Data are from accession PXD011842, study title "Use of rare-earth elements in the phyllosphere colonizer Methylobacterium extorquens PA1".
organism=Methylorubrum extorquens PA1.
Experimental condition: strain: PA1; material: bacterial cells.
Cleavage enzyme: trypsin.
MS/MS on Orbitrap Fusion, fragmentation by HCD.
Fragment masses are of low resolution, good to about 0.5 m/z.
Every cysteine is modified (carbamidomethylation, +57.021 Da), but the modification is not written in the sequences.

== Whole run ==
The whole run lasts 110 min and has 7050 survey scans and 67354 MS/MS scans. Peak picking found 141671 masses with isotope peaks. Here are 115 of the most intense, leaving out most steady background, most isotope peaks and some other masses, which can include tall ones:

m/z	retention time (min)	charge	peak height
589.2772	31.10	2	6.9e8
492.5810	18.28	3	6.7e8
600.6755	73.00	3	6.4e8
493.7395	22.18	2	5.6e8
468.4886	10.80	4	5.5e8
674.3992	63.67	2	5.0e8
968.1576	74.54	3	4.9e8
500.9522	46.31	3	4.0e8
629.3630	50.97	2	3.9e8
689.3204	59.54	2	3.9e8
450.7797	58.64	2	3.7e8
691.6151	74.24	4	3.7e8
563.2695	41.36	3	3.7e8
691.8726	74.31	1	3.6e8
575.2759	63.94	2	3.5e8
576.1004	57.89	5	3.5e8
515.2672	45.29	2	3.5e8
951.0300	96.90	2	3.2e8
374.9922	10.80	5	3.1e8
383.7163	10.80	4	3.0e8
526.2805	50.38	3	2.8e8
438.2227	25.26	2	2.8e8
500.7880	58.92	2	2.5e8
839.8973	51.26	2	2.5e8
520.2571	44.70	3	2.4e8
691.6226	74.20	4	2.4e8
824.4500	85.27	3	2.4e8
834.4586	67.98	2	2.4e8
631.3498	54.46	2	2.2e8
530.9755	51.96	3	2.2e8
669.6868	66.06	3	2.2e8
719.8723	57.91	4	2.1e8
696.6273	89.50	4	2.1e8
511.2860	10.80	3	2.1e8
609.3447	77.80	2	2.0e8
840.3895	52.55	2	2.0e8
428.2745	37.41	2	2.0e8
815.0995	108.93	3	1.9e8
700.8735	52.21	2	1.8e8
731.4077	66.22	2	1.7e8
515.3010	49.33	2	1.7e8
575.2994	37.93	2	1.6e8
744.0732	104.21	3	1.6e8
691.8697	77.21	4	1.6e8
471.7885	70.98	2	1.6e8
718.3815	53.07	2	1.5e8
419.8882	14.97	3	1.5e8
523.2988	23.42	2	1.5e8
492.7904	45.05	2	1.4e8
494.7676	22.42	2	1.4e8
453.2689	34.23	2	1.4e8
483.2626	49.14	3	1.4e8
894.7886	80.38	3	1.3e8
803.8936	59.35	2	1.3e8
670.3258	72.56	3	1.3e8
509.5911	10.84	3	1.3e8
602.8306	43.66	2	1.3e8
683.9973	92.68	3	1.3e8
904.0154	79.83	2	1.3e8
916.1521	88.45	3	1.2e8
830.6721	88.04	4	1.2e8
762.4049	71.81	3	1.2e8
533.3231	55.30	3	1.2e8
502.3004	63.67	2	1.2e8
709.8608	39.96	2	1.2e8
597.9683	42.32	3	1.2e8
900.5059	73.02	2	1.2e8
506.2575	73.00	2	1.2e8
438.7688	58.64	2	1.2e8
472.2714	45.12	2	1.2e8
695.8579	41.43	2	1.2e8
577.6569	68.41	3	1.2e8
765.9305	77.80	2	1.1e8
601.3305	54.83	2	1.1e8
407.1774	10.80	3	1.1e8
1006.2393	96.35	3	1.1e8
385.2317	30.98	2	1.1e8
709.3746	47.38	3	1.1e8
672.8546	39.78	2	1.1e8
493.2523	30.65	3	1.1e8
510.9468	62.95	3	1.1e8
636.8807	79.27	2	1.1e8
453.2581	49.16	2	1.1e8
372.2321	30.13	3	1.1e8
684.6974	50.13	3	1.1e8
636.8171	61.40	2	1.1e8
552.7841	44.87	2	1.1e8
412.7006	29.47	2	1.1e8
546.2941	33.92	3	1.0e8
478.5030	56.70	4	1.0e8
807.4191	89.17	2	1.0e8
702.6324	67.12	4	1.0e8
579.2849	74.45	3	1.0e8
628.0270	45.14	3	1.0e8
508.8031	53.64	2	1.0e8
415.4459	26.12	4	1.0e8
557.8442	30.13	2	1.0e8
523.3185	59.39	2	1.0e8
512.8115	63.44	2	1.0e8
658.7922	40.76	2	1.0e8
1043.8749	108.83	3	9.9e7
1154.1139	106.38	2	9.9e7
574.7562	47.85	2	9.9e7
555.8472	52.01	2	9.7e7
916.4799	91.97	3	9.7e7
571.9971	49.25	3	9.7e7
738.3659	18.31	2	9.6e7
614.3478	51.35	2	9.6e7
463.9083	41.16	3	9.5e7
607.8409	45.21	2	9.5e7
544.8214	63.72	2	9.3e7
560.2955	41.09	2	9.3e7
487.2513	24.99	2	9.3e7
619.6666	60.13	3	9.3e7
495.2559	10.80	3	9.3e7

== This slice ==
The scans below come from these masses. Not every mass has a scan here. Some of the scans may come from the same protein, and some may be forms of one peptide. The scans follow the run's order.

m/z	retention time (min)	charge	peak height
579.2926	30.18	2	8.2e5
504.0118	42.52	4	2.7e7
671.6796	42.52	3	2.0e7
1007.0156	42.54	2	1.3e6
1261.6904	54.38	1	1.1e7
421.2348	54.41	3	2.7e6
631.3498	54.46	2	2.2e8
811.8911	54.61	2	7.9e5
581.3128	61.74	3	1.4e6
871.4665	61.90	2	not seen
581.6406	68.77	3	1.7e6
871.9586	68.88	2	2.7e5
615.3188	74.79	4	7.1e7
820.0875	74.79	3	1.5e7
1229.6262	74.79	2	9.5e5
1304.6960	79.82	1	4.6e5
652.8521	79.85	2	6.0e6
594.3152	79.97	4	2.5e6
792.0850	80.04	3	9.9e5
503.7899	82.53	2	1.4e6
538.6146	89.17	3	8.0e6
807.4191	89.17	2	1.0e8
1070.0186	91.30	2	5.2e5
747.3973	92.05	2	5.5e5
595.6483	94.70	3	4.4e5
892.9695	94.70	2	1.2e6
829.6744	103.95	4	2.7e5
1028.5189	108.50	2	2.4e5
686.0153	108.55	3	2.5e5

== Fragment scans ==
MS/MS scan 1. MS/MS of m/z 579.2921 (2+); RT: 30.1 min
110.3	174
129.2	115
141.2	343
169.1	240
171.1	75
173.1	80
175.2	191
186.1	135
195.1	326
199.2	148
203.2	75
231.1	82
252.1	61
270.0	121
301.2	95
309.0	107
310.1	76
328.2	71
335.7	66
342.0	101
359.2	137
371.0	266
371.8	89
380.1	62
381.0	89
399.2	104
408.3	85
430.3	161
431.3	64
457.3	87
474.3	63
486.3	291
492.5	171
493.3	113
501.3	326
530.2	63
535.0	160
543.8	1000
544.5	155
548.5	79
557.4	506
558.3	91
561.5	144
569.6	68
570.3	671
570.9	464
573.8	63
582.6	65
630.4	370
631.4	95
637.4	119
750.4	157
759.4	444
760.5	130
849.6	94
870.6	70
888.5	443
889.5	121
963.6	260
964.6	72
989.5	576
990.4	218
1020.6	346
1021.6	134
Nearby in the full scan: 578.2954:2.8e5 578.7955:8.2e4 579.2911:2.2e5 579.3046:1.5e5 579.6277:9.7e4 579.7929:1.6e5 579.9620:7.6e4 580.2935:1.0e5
Possible sequences:
- APTEEEAAALR: confident
Protein: Lysine--tRNA ligase (lysS, A0A2N9AQG4, Methylorubrum extorquens)
Fragment ions: 175.2 y1, 359.2 y3, 430.3 y4, 501.3 y5, 630.4 y6, 759.4 y7, 380.1 y7²⁺, 888.5 y8, 989.5 y9, 543.8 y10²⁺, 169.1 b2, 270.0 b3, 399.2 b4, 252.1 b3-H2O, 141.2 a2, 570.3 precursor-H2O²⁺, 431.3 y4 iso1, 631.4 y6 iso1, 760.5 y7 iso1, 889.5 y8 iso1, 990.4 y9 iso1

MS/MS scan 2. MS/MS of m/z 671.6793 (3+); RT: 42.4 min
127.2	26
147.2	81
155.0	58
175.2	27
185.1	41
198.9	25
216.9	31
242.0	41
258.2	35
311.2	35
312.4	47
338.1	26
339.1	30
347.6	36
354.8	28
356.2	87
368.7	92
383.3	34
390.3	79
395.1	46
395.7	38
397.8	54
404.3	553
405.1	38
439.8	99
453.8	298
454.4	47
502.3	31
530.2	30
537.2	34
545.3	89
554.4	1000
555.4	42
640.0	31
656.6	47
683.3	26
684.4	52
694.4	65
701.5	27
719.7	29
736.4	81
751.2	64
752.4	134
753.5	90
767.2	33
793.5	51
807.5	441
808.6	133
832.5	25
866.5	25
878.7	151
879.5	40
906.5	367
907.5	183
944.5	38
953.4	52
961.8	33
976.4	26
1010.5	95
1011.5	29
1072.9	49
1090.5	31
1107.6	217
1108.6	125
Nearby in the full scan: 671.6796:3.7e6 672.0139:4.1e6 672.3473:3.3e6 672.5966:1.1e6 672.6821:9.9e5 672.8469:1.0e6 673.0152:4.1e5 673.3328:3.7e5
Possible sequences:
- LHRSELAVPGSNPTFMEK: confident
Protein: CoA ester lyase (mclA, P71503, Methylorubrum extorquens)
Fragment ions: 147.2 y1, 752.4 y6, 866.5 y7, 953.4 y8, 1010.5 y9, 1107.6 y10, 736.4 b6, 368.7 b6²⁺, 807.5 b7, 404.3 b7²⁺, 906.5 b8, 502.3 b9²⁺, 258.2 y2-H2O, 1090.5 y10-NH3, 545.3 y10-H2O²⁺, 878.7 a8, 453.8 b8²⁺ or b13³⁺, 554.4 y4 or y10²⁺, 808.6 b7 iso1, 907.5 b8 iso1, 1011.5 y9 iso1, 1108.6 y10 iso1

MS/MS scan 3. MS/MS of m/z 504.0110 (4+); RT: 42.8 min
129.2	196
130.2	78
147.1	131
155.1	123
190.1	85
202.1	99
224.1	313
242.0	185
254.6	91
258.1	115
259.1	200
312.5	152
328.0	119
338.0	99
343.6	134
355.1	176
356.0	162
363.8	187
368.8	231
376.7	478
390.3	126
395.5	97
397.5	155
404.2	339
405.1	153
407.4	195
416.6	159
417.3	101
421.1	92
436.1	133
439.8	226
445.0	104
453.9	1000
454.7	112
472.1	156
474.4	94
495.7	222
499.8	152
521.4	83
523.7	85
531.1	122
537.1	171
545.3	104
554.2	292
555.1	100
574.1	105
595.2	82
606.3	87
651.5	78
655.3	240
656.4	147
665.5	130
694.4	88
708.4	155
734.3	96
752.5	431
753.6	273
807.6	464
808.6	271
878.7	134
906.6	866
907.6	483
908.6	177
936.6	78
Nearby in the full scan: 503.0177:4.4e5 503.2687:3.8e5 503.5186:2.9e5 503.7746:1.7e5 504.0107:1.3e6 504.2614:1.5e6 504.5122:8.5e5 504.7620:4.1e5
The same neutral mass as scan 2, in a different charge state and at about the same time. The peaks in common include scan 2's b6²⁺, b7, b7²⁺, b8, y1 and y6.
Possible sequences:
- LHRSELAVPGSNPTFMEK: confident
Protein: CoA ester lyase (mclA, P71503, Methylorubrum extorquens)
Fragment ions: 147.1 y1, 655.3 y5, 752.5 y6, 376.7 y6²⁺, 312.5 b5²⁺, 368.8 b6²⁺, 807.6 b7, 404.2 b7²⁺, 906.6 b8, 531.1 b10²⁺, 129.2 y1-H2O, 936.6 y8-NH3, 390.3 b3-NH3 or y3-NH3, 407.4 y3 or b3, 453.9 b8²⁺ or b13³⁺, 554.2 y4 or y10²⁺, 499.8 precursor-H2O⁴⁺, 753.6 y6 iso1, 808.6 b7 iso1, 907.6 b8 iso1

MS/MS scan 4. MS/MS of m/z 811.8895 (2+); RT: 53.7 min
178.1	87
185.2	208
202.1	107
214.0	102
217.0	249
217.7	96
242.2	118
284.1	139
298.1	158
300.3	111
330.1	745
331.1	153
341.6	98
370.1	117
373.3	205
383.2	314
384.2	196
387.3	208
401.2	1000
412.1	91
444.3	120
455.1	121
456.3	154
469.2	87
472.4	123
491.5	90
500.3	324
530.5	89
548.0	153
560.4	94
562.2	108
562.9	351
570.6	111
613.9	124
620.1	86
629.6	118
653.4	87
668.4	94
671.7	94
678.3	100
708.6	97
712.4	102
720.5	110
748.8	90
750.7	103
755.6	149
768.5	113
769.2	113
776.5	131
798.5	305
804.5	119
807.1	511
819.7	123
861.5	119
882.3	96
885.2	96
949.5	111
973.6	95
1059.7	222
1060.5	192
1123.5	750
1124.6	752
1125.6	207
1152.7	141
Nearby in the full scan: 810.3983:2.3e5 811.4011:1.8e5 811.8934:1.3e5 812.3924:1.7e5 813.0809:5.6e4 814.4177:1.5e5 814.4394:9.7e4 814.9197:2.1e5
Possible sequences:
- SELAVPGSNPTFM[Oxidation]EK: confident
Protein: CoA ester lyase (mclA, P71503, Methylorubrum extorquens)
Fragment ions: 882.3 y7, 1123.5 y10, 562.2 y10²⁺, 217.0 b2, 330.1 b3, 401.2 b4, 500.3 b5, 653.4 y5-H2O, 383.2 b4-H2O, 373.3 a4, 472.4 a5, 768.5 y6 or y14²⁺

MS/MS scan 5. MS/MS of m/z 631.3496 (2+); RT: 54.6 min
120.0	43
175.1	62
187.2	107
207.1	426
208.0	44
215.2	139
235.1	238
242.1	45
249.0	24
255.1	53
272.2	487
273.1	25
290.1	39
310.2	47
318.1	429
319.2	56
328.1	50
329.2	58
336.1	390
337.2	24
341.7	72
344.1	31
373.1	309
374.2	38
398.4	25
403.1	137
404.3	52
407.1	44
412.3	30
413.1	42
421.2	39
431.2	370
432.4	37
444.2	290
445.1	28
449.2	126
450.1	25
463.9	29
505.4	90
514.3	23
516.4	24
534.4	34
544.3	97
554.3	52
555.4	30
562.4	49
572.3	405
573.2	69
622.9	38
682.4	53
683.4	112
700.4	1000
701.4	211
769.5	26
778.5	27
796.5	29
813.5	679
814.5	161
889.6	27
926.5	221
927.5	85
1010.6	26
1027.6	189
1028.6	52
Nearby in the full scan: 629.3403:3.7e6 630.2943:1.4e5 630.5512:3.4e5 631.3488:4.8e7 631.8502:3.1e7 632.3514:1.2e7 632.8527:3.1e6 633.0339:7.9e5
Possible sequences:
- SFTLIQQATPR: confident
Protein: CoA ester lyase (mclA, P71503, Methylorubrum extorquens)
Fragment ions: 175.1 y1, 272.2 y2, 373.1 y3, 444.2 y4, 572.3 y5, 700.4 y6, 813.5 y7, 926.5 y8, 463.9 y8²⁺, 1027.6 y9, 514.3 y9²⁺, 235.1 b2, 336.1 b3, 449.2 b4, 562.4 b5, 255.1 y2-NH3, 554.3 y5-H2O, 682.4 y6-H2O, 683.4 y6-NH3, 796.5 y7-NH3, 1010.6 y9-NH3, 505.4 y9-H2O²⁺, 318.1 b3-H2O, 431.2 b4-H2O, 544.3 b5-H2O, 207.1 a2, 421.2 a4, 120.0 imm F, 374.2 y3 iso1, 432.4 b4-H2O iso1, 445.1 y4 iso1, 450.1 b4 iso1, 573.2 y5 iso1, 701.4 y6 iso1, 814.5 y7 iso1, 927.5 y8 iso1, 1028.6 y9 iso1

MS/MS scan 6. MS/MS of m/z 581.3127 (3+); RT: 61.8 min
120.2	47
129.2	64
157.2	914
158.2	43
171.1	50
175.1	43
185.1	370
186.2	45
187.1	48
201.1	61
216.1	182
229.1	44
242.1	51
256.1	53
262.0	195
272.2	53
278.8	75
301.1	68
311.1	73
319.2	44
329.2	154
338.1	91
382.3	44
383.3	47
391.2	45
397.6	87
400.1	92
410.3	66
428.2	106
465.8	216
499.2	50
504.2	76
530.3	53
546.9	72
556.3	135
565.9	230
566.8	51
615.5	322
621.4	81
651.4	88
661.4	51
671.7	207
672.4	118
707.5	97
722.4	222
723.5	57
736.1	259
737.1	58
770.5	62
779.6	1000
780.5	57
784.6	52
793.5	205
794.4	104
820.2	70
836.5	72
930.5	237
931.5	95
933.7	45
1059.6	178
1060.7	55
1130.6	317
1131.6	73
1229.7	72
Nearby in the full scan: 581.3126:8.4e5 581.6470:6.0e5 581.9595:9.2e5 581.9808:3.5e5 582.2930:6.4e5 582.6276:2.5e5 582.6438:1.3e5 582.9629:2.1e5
Possible sequences:
- ALSGALVAEHAAFLESR: confident
Protein: Lysine--tRNA ligase (lysS, A0A2N9AQG4, Methylorubrum extorquens)
Fragment ions: 175.1 y1, 262.0 y2, 391.2 y3, 504.2 y4, 651.4 y5, 722.4 y6, 793.5 y7, 930.5 y8, 465.8 y8²⁺, 1059.6 y9, 530.3 y9²⁺, 1130.6 y10, 565.9 y10²⁺, 1229.7 y11, 615.5 y11²⁺, 671.7 y12²⁺, 707.5 y13²⁺, 736.1 y14²⁺, 779.6 y15²⁺, 185.1 b2, 272.2 b3, 329.2 b4, 400.1 b5, 784.6 b16²⁺, 770.5 y15-H2O²⁺, 382.3 b5-H2O, 157.2 a2 or y1-H2O, 397.6 b9-H2O²⁺ or y7²⁺, 120.2 imm F, 723.5 y6 iso1, 794.4 y7 iso1, 931.5 y8 iso1, 1060.7 y9 iso1, 1131.6 y10 iso1

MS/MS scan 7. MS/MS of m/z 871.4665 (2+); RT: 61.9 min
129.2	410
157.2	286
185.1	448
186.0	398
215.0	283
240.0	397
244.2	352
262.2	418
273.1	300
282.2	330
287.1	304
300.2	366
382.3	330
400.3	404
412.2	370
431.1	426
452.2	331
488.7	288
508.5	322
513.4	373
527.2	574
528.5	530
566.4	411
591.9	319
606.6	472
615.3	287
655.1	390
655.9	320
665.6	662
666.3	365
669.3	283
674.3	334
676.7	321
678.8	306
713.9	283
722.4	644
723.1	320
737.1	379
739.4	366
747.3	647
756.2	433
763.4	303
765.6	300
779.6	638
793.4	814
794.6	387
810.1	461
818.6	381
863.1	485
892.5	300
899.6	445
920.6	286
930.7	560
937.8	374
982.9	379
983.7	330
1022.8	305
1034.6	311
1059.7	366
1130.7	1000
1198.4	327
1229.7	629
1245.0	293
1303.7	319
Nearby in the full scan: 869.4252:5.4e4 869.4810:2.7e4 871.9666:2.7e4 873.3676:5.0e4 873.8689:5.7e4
The same neutral mass as scan 6, at another charge and at about the same time. Recurring here: scan 6's y6, y7, y8, y9, y10, y11, y11²⁺ and y15²⁺.
Possible sequences:
- ALSGALVAEHAAFLESR: confident
Protein: Lysine--tRNA ligase (lysS, A0A2N9AQG4, Methylorubrum extorquens)
Fragment ions: 262.2 y2, 722.4 y6, 793.4 y7, 930.7 y8, 1059.7 y9, 1130.7 y10, 1229.7 y11, 615.3 y11²⁺, 779.6 y15²⁺, 185.1 b2, 400.3 b5, 513.4 b6, 382.3 b5-H2O, 244.2 a3, 157.2 a2 or y1-H2O, 794.6 y7 iso1

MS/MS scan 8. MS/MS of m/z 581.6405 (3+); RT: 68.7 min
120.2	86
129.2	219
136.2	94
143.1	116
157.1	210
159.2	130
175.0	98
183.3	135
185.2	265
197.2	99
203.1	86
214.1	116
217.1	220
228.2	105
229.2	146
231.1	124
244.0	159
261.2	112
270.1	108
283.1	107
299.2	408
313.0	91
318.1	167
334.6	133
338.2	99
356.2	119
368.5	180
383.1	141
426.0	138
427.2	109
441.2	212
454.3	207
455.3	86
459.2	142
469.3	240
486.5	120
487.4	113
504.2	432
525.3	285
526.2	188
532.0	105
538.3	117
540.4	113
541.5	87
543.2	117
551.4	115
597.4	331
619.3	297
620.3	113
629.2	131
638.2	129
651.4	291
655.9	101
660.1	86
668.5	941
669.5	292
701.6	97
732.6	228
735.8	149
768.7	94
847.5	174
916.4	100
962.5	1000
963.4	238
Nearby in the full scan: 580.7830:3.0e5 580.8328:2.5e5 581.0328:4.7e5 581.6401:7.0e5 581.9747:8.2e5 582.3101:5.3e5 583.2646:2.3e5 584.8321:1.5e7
Possible sequences:
- KNIIQALN[Deamidated]DLDWGNK: confident
Protein: CoA ester lyase (mclA, P71503, Methylorubrum extorquens)
Fragment ions: 261.2 y2, 318.1 y3, 504.2 y4, 619.3 y5, 732.6 y6, 847.5 y7, 962.5 y8, 538.3 y9²⁺, 356.2 b3, 469.3 b4, 597.4 b5, 299.2 b5²⁺, 668.5 b6, 651.4 b6-NH3, 159.2 imm W, 669.5 b6 iso1, 963.4 y8 iso1

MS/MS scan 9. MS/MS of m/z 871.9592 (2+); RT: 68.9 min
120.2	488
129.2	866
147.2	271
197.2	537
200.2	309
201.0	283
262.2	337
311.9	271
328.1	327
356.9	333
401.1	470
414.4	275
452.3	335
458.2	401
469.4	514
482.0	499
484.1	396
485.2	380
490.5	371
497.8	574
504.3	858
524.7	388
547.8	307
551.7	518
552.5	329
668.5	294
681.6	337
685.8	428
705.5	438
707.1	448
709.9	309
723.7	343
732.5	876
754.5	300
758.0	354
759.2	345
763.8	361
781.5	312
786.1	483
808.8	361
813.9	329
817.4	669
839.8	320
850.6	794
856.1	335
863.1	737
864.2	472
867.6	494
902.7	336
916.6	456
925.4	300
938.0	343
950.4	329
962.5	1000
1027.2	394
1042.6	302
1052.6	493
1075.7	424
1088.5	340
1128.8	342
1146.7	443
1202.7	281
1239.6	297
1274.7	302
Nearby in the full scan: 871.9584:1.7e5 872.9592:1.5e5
Same neutral mass as scan 8, in a different charge state and at about the same time. Recurring here: that scan's b4, b6, y4, y6 and y8.
Possible sequences:
- KNIIQALN[Deamidated]DLDWGNK: probable
Protein: CoA ester lyase (mclA, P71503, Methylorubrum extorquens)
Fragment ions: 147.2 y1, 504.3 y4, 732.5 y6, 962.5 y8, 482.0 y8²⁺, 1075.7 y9, 1146.7 y10, 1274.7 y11, 469.4 b4, 668.5 b6, 781.5 b7, 1239.6 b11, 129.2 y1-H2O, 452.3 b4-NH3, 328.1 a3, 863.1 precursor-H2O²⁺

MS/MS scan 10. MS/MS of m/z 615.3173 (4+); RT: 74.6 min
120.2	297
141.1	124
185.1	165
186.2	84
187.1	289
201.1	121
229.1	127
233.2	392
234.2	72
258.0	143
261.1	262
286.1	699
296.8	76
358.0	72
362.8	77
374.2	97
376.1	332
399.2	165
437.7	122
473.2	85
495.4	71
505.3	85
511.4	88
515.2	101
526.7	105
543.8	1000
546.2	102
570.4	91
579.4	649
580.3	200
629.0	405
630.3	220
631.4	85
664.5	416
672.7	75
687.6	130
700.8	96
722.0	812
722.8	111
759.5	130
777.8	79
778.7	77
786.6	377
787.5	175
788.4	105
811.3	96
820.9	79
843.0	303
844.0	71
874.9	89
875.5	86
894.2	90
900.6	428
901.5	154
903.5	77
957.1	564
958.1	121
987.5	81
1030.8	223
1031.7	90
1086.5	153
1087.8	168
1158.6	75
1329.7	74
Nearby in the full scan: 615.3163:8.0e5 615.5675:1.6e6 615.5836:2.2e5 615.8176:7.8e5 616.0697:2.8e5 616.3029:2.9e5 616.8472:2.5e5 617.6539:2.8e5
Possible sequences:
- ADVIFLDLEDAVAPDDKEQARK: confident
Protein: CoA ester lyase (mclA, P71503, Methylorubrum extorquens)
Fragment ions: 374.2 y3, 759.5 y6, 495.4 y8²⁺, 1086.5 y9, 543.8 y9²⁺, 579.4 y10²⁺, 629.0 y11²⁺, 664.5 y12²⁺, 722.0 y13²⁺, 786.6 y14²⁺, 843.0 y15²⁺, 900.6 y16²⁺, 957.1 y17²⁺, 1030.8 y18²⁺, 187.1 b2, 286.1 b3, 399.2 b4, 546.2 b5, 258.0 a3, 120.2 imm F

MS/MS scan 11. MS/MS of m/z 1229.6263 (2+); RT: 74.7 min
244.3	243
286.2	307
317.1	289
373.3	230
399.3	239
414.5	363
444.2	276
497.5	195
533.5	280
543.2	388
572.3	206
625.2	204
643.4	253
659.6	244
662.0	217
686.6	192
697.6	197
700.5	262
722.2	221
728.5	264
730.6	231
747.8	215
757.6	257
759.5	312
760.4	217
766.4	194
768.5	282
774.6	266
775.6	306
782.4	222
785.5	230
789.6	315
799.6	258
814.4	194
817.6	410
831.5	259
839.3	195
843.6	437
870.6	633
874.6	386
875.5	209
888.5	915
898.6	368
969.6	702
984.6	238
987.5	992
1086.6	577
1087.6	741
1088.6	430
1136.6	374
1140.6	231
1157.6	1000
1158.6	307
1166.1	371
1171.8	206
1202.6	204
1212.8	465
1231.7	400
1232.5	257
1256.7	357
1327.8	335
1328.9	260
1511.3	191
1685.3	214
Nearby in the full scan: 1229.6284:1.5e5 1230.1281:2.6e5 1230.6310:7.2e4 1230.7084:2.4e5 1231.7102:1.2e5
The same neutral mass as scan 10, at another charge and at about the same time. The peaks in common include scan 10's b3, b4, y6, y9 and y13²⁺.
Possible sequences:
- ADVIFLDLEDAVAPDDKEQARK: confident
Protein: CoA ester lyase (mclA, P71503, Methylorubrum extorquens)
Fragment ions: 759.5 y6, 874.6 y7, 1086.6 y9, 1157.6 y10, 1256.7 y11, 1327.8 y12, 722.2 y13²⁺, 1136.6 y20²⁺, 286.2 b3, 399.3 b4, 659.6 b6, 774.6 b7, 1202.6 b11, 1140.6 y10-NH3, 875.5 y7 iso1, 1158.6 y10 iso1, 1328.9 y12 iso1

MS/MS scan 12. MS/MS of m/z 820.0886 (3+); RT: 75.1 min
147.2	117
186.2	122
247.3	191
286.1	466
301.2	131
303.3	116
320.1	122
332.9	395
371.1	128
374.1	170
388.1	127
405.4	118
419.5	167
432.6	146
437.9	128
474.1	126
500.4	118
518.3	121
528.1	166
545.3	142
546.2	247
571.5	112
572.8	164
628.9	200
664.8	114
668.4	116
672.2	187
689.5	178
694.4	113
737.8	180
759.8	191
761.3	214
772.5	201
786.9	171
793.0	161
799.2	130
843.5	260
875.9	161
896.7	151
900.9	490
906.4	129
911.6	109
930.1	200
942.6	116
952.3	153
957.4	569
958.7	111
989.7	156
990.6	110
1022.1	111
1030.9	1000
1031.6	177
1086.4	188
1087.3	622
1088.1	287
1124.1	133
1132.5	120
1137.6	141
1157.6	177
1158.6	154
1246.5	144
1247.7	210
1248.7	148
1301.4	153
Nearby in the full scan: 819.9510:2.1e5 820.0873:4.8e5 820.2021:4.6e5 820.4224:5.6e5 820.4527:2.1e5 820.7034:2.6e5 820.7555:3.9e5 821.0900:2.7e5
Same neutral mass as scan 10, in a different charge state. Shared peaks include scan 10's b5, y3, y9, y11²⁺, y12²⁺, y16²⁺, y17²⁺ and y18²⁺.
Possible sequences:
- ADVIFLDLEDAVAPDDKEQARK: confident
Protein: CoA ester lyase (mclA, P71503, Methylorubrum extorquens)
Fragment ions: 303.3 y2, 374.1 y3, 1086.4 y9, 1157.6 y10, 628.9 y11²⁺, 664.8 y12²⁺, 900.9 y16²⁺, 957.4 y17²⁺, 1030.9 y18²⁺, 1087.3 y19²⁺, 286.1 b3, 546.2 b5, 793.0 b15²⁺, 1158.6 y10 iso1

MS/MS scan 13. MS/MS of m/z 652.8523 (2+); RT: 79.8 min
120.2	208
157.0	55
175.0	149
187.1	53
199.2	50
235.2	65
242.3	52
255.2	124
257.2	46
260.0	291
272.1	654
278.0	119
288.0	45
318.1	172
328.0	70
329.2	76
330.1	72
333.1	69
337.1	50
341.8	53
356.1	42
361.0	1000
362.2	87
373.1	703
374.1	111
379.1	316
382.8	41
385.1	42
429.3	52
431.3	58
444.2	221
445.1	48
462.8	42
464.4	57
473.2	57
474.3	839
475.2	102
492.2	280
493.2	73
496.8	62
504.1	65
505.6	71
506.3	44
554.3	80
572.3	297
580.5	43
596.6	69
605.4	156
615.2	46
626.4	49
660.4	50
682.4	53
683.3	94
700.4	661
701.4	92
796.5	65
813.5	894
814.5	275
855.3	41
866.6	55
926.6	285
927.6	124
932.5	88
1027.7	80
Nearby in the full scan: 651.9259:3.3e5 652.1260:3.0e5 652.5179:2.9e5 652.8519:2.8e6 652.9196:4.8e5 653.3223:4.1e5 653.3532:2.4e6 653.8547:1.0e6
Against scan 5, this peptide measures about 43.01 Da heavier. Recurring here: that scan's y2, y3, y4, y5, y6, y7, y8 and y9. Moved by the same mass: that scan's b2 to 278.0, b3 to 379.1, b4 to 492.2, b5 to 605.4.
Possible sequences:
- [Carbamyl]-SFTLIQQATPR: probable
Protein: CoA ester lyase (mclA, P71503, Methylorubrum extorquens)
Fragment ions: 175.0 y1, 272.1 y2, 373.1 y3, 444.2 y4, 572.3 y5, 700.4 y6, 813.5 y7, 926.6 y8, 1027.7 y9, 278.0 b2, 379.1 b3, 492.2 b4, 605.4 b5, 932.5 b8, 157.0 y1-H2O, 255.2 y2-NH3, 356.1 y3-NH3, 554.3 y5-H2O, 682.4 y6-H2O, 683.3 y6-NH3, 796.5 y7-NH3, 260.0 b2-H2O, 361.0 b3-H2O, 474.3 b4-H2O, 120.2 imm F, 362.2 b3-H2O iso1, 374.1 y3 iso1, 445.1 y4 iso1, 475.2 b4-H2O iso1, 493.2 b4 iso1, 701.4 y6 iso1, 814.5 y7 iso1, 927.6 y8 iso1

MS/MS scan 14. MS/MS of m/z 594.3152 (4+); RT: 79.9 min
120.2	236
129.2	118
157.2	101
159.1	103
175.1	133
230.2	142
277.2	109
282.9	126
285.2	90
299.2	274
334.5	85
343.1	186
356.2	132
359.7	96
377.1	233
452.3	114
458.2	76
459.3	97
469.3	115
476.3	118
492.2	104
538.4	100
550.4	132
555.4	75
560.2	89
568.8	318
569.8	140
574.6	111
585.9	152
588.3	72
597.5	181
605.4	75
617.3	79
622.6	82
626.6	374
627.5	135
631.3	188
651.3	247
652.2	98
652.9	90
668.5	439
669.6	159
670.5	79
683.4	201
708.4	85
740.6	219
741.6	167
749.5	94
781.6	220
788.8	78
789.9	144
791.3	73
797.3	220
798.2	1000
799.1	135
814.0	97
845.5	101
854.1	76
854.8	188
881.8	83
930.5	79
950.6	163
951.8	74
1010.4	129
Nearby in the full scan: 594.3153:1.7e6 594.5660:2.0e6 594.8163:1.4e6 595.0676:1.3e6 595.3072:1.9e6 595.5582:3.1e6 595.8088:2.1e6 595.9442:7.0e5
Relative to scan 8, the neutral mass is about 631.33 Da heavier. The peaks in common include that scan's b3, b5, b5²⁺ and b6.
Possible sequences:
- KNIIQALNDLDWGNKTMMIR: confident
Protein: CoA ester lyase (mclA, P71503, Methylorubrum extorquens)
Fragment ions: 175.1 y1, 550.4 y4, 651.3 y5, 950.6 y8, 568.8 y9²⁺, 626.6 y10²⁺, 740.6 y12²⁺, 1010.4 y17²⁺, 356.2 b3, 597.5 b5, 299.2 b5²⁺, 668.5 b6, 781.6 b7, 157.2 y1-H2O, 617.3 y10-H2O²⁺, 452.3 b4-NH3, 159.1 imm W, 652.2 y5 iso1, 669.6 b6 iso1

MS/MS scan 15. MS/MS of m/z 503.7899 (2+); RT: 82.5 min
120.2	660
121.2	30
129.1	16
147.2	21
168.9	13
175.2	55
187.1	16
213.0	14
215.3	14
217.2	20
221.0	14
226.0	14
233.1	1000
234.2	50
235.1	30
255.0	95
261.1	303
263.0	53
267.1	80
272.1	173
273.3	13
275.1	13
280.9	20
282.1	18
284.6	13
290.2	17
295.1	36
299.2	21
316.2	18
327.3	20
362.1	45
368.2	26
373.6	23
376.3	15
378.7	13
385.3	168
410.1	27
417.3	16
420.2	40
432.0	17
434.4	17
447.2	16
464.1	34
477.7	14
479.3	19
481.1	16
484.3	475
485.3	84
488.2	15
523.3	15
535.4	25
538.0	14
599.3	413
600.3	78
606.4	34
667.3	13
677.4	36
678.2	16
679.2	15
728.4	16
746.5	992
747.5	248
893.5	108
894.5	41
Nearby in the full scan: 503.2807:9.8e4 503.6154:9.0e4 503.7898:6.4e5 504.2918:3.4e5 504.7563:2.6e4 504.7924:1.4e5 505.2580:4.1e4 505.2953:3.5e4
Possible sequences:
- LFFDVIPR: confident
Protein: Lysine--tRNA ligase (lysS, A0A2N9AQG4, Methylorubrum extorquens)
Fragment ions: 175.2 y1, 272.1 y2, 385.3 y3, 484.3 y4, 599.3 y5, 746.5 y6, 893.5 y7, 261.1 b2, 255.0 y2-NH3, 368.2 y3-NH3, 233.1 a2, 120.2 imm F, 485.3 y4 iso1, 600.3 y5 iso1, 747.5 y6 iso1, 894.5 y7 iso1

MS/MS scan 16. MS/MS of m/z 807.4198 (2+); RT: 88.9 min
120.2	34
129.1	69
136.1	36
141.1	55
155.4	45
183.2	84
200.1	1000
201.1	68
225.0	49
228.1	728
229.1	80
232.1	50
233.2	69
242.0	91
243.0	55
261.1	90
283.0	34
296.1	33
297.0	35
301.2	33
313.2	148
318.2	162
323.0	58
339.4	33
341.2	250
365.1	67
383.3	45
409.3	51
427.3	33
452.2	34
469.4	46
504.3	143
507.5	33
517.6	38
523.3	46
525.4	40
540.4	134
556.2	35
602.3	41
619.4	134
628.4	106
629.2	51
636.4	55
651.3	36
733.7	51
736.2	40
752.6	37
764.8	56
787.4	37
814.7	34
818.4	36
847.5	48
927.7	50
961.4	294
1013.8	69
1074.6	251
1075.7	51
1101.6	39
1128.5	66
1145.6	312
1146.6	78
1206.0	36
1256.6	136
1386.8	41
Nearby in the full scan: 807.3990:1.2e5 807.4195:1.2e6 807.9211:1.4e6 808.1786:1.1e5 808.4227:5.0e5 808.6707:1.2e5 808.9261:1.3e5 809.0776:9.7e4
Relative to scan 8, the neutral mass is about 129.07 Da lighter. Shared peaks include scan 8's y2, y3, y4, y5 and y7.
Possible sequences:
- NIIQALNDLDWGNK: confident
Protein: CoA ester lyase (mclA, P71503, Methylorubrum extorquens)
Fragment ions: 261.1 y2, 318.2 y3, 504.3 y4, 619.4 y5, 847.5 y7, 961.4 y8, 1074.6 y9, 1145.6 y10, 1386.8 y12, 228.1 b2, 341.2 b3, 469.4 b4, 540.4 b5, 129.1 y1-H2O, 301.2 y3-NH3, 602.3 y5-NH3, 1128.5 y10-NH3, 1256.6 y11-NH3, 628.4 y11-H2O²⁺, 452.2 b4-NH3, 523.3 b5-NH3, 636.4 b6-NH3, 200.1 a2, 313.2 a3, 1075.7 y9 iso1, 1146.6 y10 iso1

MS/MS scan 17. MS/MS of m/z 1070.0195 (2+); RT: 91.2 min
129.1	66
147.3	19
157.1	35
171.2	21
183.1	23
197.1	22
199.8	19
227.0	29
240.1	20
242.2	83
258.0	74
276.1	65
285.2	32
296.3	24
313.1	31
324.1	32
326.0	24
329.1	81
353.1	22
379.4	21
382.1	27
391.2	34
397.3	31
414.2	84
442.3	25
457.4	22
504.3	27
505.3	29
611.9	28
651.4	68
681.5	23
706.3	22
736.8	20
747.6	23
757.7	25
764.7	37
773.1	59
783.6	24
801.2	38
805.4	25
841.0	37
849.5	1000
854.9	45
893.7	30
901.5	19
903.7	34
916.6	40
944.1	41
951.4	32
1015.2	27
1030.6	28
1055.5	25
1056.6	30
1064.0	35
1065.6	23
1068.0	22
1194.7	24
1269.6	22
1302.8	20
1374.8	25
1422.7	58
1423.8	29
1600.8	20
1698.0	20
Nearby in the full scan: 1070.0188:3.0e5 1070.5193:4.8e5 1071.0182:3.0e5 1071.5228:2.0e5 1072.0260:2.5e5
Possible sequences:
- ALGAEPPEGFNYELFLDEK: confident
Protein: Lysine--tRNA ligase (lysS, A0A2N9AQG4, Methylorubrum extorquens)
Fragment ions: 147.3 y1, 276.1 y2, 391.2 y3, 504.3 y4, 651.4 y5, 1056.6 y8, 1374.8 y11, 1600.8 y13, 849.5 y14²⁺, 242.2 b3, 313.1 b4, 442.3 b5, 129.1 y1-H2O, 951.4 b10-H2O, 1065.6 b11-H2O, 157.1 a2, 285.2 a4, 414.2 a5, 1055.5 a11

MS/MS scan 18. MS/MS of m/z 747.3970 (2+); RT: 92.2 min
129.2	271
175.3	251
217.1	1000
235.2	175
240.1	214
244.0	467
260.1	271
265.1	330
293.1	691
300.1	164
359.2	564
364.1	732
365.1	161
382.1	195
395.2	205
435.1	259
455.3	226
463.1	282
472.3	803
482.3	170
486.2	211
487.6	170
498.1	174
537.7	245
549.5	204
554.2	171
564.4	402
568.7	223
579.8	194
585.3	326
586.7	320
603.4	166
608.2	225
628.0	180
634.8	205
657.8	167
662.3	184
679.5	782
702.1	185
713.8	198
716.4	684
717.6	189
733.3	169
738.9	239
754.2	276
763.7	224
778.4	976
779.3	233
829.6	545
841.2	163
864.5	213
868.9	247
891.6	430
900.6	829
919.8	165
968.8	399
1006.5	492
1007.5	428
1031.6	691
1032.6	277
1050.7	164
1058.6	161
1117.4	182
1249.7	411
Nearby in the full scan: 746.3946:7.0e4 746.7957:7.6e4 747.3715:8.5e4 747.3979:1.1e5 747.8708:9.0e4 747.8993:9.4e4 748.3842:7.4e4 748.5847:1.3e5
Possible sequences:
- YEAVMAIMLPSLR: confident
Protein: Lysine--tRNA ligase (lysS, A0A2N9AQG4, Methylorubrum extorquens)
Fragment ions: 175.3 y1, 472.3 y4, 585.3 y5, 716.4 y6, 359.2 y6²⁺, 829.6 y7, 900.6 y8, 1031.6 y9, 293.1 b2, 364.1 b3, 463.1 b4, 778.4 b7, 455.3 y4-NH3, 265.1 a2, 365.1 b3 iso1, 717.6 y6 iso1, 779.3 b7 iso1, 1032.6 y9 iso1

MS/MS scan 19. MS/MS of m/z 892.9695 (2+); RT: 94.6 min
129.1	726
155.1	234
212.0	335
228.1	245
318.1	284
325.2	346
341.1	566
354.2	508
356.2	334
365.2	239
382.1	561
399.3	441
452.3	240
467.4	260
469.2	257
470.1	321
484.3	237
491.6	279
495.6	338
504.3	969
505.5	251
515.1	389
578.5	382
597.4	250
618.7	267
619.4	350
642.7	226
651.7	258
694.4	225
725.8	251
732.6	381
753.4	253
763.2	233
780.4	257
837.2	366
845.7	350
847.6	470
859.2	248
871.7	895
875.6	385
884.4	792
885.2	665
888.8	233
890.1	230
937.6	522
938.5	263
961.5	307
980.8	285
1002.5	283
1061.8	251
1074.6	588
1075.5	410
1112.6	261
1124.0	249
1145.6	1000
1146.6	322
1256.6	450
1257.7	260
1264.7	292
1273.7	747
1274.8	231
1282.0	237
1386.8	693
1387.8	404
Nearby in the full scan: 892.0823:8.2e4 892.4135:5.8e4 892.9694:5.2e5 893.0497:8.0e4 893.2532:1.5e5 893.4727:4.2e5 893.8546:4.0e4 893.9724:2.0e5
Compared with scan 9, this peptide measures about 42.02 Da heavier. The peaks in common include scan 9's y4 and y6. Shifted by that mass: scan 9's b11 to 1282.0.
Possible sequences:
- K[Carbamyl]NIIQALNDLDWGNK: likely
- [Carbamyl]-KNIIQALNDLDWGNK: unlikely
Protein: CoA ester lyase (mclA, P71503, Methylorubrum extorquens)
Fragment ions, taking the likeliest candidate: 318.1 y3, 504.3 y4, 619.4 y5, 732.6 y6, 847.6 y7, 961.5 y8, 1074.6 y9, 1145.6 y10, 1273.7 y11, 1386.8 y12, 399.3 b3, 470.1 b8²⁺, 1282.0 b11, 763.2 b13²⁺, 129.1 y1-H2O, 694.4 b6-NH3, 1264.7 b11-NH3, 884.4 precursor-H2O²⁺, 505.5 y4 iso1, 1075.5 y9 iso1, 1146.6 y10 iso1, 1274.8 y11 iso1, 1387.8 y12 iso1

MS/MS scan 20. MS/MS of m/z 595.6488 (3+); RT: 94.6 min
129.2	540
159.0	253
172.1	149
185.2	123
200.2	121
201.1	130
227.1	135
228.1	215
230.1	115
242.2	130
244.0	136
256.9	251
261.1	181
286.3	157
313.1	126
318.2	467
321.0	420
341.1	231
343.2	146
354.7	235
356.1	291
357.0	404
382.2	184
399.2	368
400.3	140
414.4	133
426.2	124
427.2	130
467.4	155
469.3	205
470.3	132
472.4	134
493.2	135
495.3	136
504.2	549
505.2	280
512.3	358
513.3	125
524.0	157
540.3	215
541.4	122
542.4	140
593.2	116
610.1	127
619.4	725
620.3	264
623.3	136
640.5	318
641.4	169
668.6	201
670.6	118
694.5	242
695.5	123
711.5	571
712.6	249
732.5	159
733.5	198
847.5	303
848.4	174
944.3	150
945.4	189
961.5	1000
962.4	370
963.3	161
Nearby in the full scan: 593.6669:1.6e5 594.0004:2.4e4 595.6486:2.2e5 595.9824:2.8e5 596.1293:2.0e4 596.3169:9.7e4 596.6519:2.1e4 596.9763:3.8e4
Relative to scan 8, the neutral mass is about 42.02 Da heavier. Shared peaks include that scan's y2, y3, y4, y5, y6 and y7.
Possible sequences:
- [Carbamyl]-KNIIQALNDLDWGNK: probable
Protein: CoA ester lyase (mclA, P71503, Methylorubrum extorquens)
Fragment ions: 261.1 y2, 318.2 y3, 504.2 y4, 619.4 y5, 732.5 y6, 847.5 y7, 961.5 y8, 172.1 b1, 286.3 b2, 399.2 b3, 200.2 b3²⁺, 512.3 b4, 256.9 b4²⁺, 640.5 b5, 321.0 b5²⁺, 711.5 b6, 129.2 y1-H2O, 400.3 b3 iso1, 513.3 b4 iso1, 620.3 y5 iso1, 712.6 b6 iso1, 848.4 y7 iso1, 962.4 y8 iso1

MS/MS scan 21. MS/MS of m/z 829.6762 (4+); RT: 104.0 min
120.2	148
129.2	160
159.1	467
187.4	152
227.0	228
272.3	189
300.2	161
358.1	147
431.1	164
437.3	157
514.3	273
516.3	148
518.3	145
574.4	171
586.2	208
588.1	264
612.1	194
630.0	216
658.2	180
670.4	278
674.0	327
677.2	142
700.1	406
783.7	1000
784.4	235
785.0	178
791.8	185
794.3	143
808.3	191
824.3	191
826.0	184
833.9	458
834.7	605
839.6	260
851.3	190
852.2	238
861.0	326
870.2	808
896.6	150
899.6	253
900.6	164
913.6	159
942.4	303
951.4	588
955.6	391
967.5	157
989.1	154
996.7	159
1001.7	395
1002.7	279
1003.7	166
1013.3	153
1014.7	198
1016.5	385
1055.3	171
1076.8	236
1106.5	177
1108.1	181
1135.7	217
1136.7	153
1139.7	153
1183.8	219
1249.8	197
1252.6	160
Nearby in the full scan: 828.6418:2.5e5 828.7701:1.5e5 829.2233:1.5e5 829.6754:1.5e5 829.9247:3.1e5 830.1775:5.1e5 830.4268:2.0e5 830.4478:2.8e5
Possible sequences:
- SKGNGLTIDEWLTYATPESLALFMYNKPR: confident
Protein: Lysine--tRNA ligase (lysS, A0A2N9AQG4, Methylorubrum extorquens)
Fragment ions: 272.3 y2, 514.3 y4, 677.2 y5, 808.3 y6, 955.6 y7, 1139.7 y9, 1252.6 y10, 670.4 y11²⁺, 783.7 y13²⁺, 833.9 y14²⁺, 951.4 y16²⁺, 1001.7 y17²⁺, 989.1 b18²⁺, 658.2 b7 or b12²⁺, 120.2 imm F, 159.1 imm W

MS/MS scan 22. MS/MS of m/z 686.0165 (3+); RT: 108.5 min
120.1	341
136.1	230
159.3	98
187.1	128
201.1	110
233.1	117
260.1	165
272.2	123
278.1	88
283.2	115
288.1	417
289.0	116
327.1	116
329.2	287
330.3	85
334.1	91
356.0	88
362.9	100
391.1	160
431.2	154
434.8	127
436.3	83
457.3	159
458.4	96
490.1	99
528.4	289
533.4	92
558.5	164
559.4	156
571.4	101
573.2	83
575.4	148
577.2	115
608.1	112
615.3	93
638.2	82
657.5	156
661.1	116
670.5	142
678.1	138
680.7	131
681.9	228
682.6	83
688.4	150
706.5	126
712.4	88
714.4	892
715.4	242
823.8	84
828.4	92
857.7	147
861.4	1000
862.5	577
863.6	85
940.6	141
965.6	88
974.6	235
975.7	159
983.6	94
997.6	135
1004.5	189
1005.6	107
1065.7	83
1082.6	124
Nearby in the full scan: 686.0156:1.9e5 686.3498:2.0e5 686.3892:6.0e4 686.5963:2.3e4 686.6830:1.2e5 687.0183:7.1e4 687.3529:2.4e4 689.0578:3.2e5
Possible sequences:
- TWFASIYNVLFGEAQGPR: confident
Protein: Lysine--tRNA ligase (lysS, A0A2N9AQG4, Methylorubrum extorquens)
Fragment ions: 272.2 y2, 329.2 y3, 457.3 y4, 528.4 y5, 657.5 y6, 714.4 y7, 861.4 y8, 974.6 y9, 288.1 b2, 706.5 b6, 983.6 b8, 1082.6 b9, 688.4 b6-H2O, 260.1 a2, 120.1 imm F, 136.1 imm Y, 159.3 imm W, 715.4 y7 iso1, 862.5 y8 iso1, 975.7 y9 iso1

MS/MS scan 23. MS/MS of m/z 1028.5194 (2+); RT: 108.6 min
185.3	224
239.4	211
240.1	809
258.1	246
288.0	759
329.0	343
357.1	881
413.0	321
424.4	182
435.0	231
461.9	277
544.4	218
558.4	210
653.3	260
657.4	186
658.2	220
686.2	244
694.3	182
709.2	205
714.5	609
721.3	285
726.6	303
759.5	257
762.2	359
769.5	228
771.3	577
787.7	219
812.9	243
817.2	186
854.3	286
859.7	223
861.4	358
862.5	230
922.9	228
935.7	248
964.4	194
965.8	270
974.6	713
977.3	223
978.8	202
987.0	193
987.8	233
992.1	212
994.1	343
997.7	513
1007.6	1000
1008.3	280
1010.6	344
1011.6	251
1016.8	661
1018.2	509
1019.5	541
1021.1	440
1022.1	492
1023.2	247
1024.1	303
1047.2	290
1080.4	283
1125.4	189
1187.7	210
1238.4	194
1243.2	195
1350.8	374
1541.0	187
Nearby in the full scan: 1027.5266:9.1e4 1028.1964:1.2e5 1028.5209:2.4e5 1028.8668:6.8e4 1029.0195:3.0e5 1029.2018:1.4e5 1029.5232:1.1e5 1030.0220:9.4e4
The same neutral mass as scan 22, at another charge and at about the same time. The peaks in common include scan 22's b2, y3, y6, y7, y8 and y9.
Possible sequences:
- TWFASIYNVLFGEAQGPR: confident
Protein: Lysine--tRNA ligase (lysS, A0A2N9AQG4, Methylorubrum extorquens)
Fragment ions: 329.0 y3, 657.4 y6, 714.5 y7, 861.4 y8, 974.6 y9, 1187.7 y11, 1350.8 y12, 288.0 b2, 1019.5 precursor-H2O²⁺, 862.5 y8 iso1

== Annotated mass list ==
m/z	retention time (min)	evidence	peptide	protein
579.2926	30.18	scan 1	APTEEEAAALR	lysS
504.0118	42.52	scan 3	LHRSELAVPGSNPTFMEK	mclA
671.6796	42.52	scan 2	LHRSELAVPGSNPTFMEK	mclA
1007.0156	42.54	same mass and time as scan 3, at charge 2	LHRSELAVPGSNPTFMEK	mclA
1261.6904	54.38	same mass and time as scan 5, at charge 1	SFTLIQQATPR	mclA
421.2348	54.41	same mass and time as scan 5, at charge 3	SFTLIQQATPR	mclA
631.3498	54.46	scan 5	SFTLIQQATPR	mclA
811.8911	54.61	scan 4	SELAVPGSNPTFM[Oxidation]EK	mclA
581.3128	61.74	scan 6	ALSGALVAEHAAFLESR	lysS
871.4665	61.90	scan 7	ALSGALVAEHAAFLESR	lysS
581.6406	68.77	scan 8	KNIIQALN[Deamidated]DLDWGNK	mclA
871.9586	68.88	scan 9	KNIIQALN[Deamidated]DLDWGNK	mclA
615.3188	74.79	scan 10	ADVIFLDLEDAVAPDDKEQARK	mclA
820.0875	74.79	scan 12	ADVIFLDLEDAVAPDDKEQARK	mclA
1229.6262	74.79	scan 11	ADVIFLDLEDAVAPDDKEQARK	mclA
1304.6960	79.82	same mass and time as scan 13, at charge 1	[Carbamyl]-SFTLIQQATPR	mclA
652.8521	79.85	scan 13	[Carbamyl]-SFTLIQQATPR	mclA
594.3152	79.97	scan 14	KNIIQALNDLDWGNKTMMIR	mclA
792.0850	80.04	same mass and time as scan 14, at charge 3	KNIIQALNDLDWGNKTMMIR	mclA
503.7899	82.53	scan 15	LFFDVIPR	lysS
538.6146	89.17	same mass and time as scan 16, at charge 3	NIIQALNDLDWGNK	mclA
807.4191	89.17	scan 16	NIIQALNDLDWGNK	mclA
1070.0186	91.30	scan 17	ALGAEPPEGFNYELFLDEK	lysS
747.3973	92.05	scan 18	YEAVMAIMLPSLR	lysS
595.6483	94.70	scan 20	[Carbamyl]-KNIIQALNDLDWGNK	mclA
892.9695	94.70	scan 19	K[Carbamyl]NIIQALNDLDWGNK (site uncertain)	mclA
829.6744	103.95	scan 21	SKGNGLTIDEWLTYATPESLALFMYNKPR	lysS
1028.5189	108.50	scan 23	TWFASIYNVLFGEAQGPR	lysS
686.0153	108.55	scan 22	TWFASIYNVLFGEAQGPR	lysS

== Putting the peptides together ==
- Scans 1, 6, 7, 15, 17, 18, 21, 22 and 23: 7 peptides of Lysine--tRNA ligase (lysS, A0A2N9AQG4, Methylorubrum extorquens). These scans cover residues 186-198, 292-310, 317-345, 350-357, 465-475, 524-541 and 561-577 of its 582 residues.
- Scans 2, 3, 4, 5, 8, 9, 10, 11, 12, 13, 14, 16, 19 and 20: 7 peptides of CoA ester lyase (mclA, P71503, Methylorubrum extorquens). These scans cover residues 2-30 and 36-76 of its 324 residues.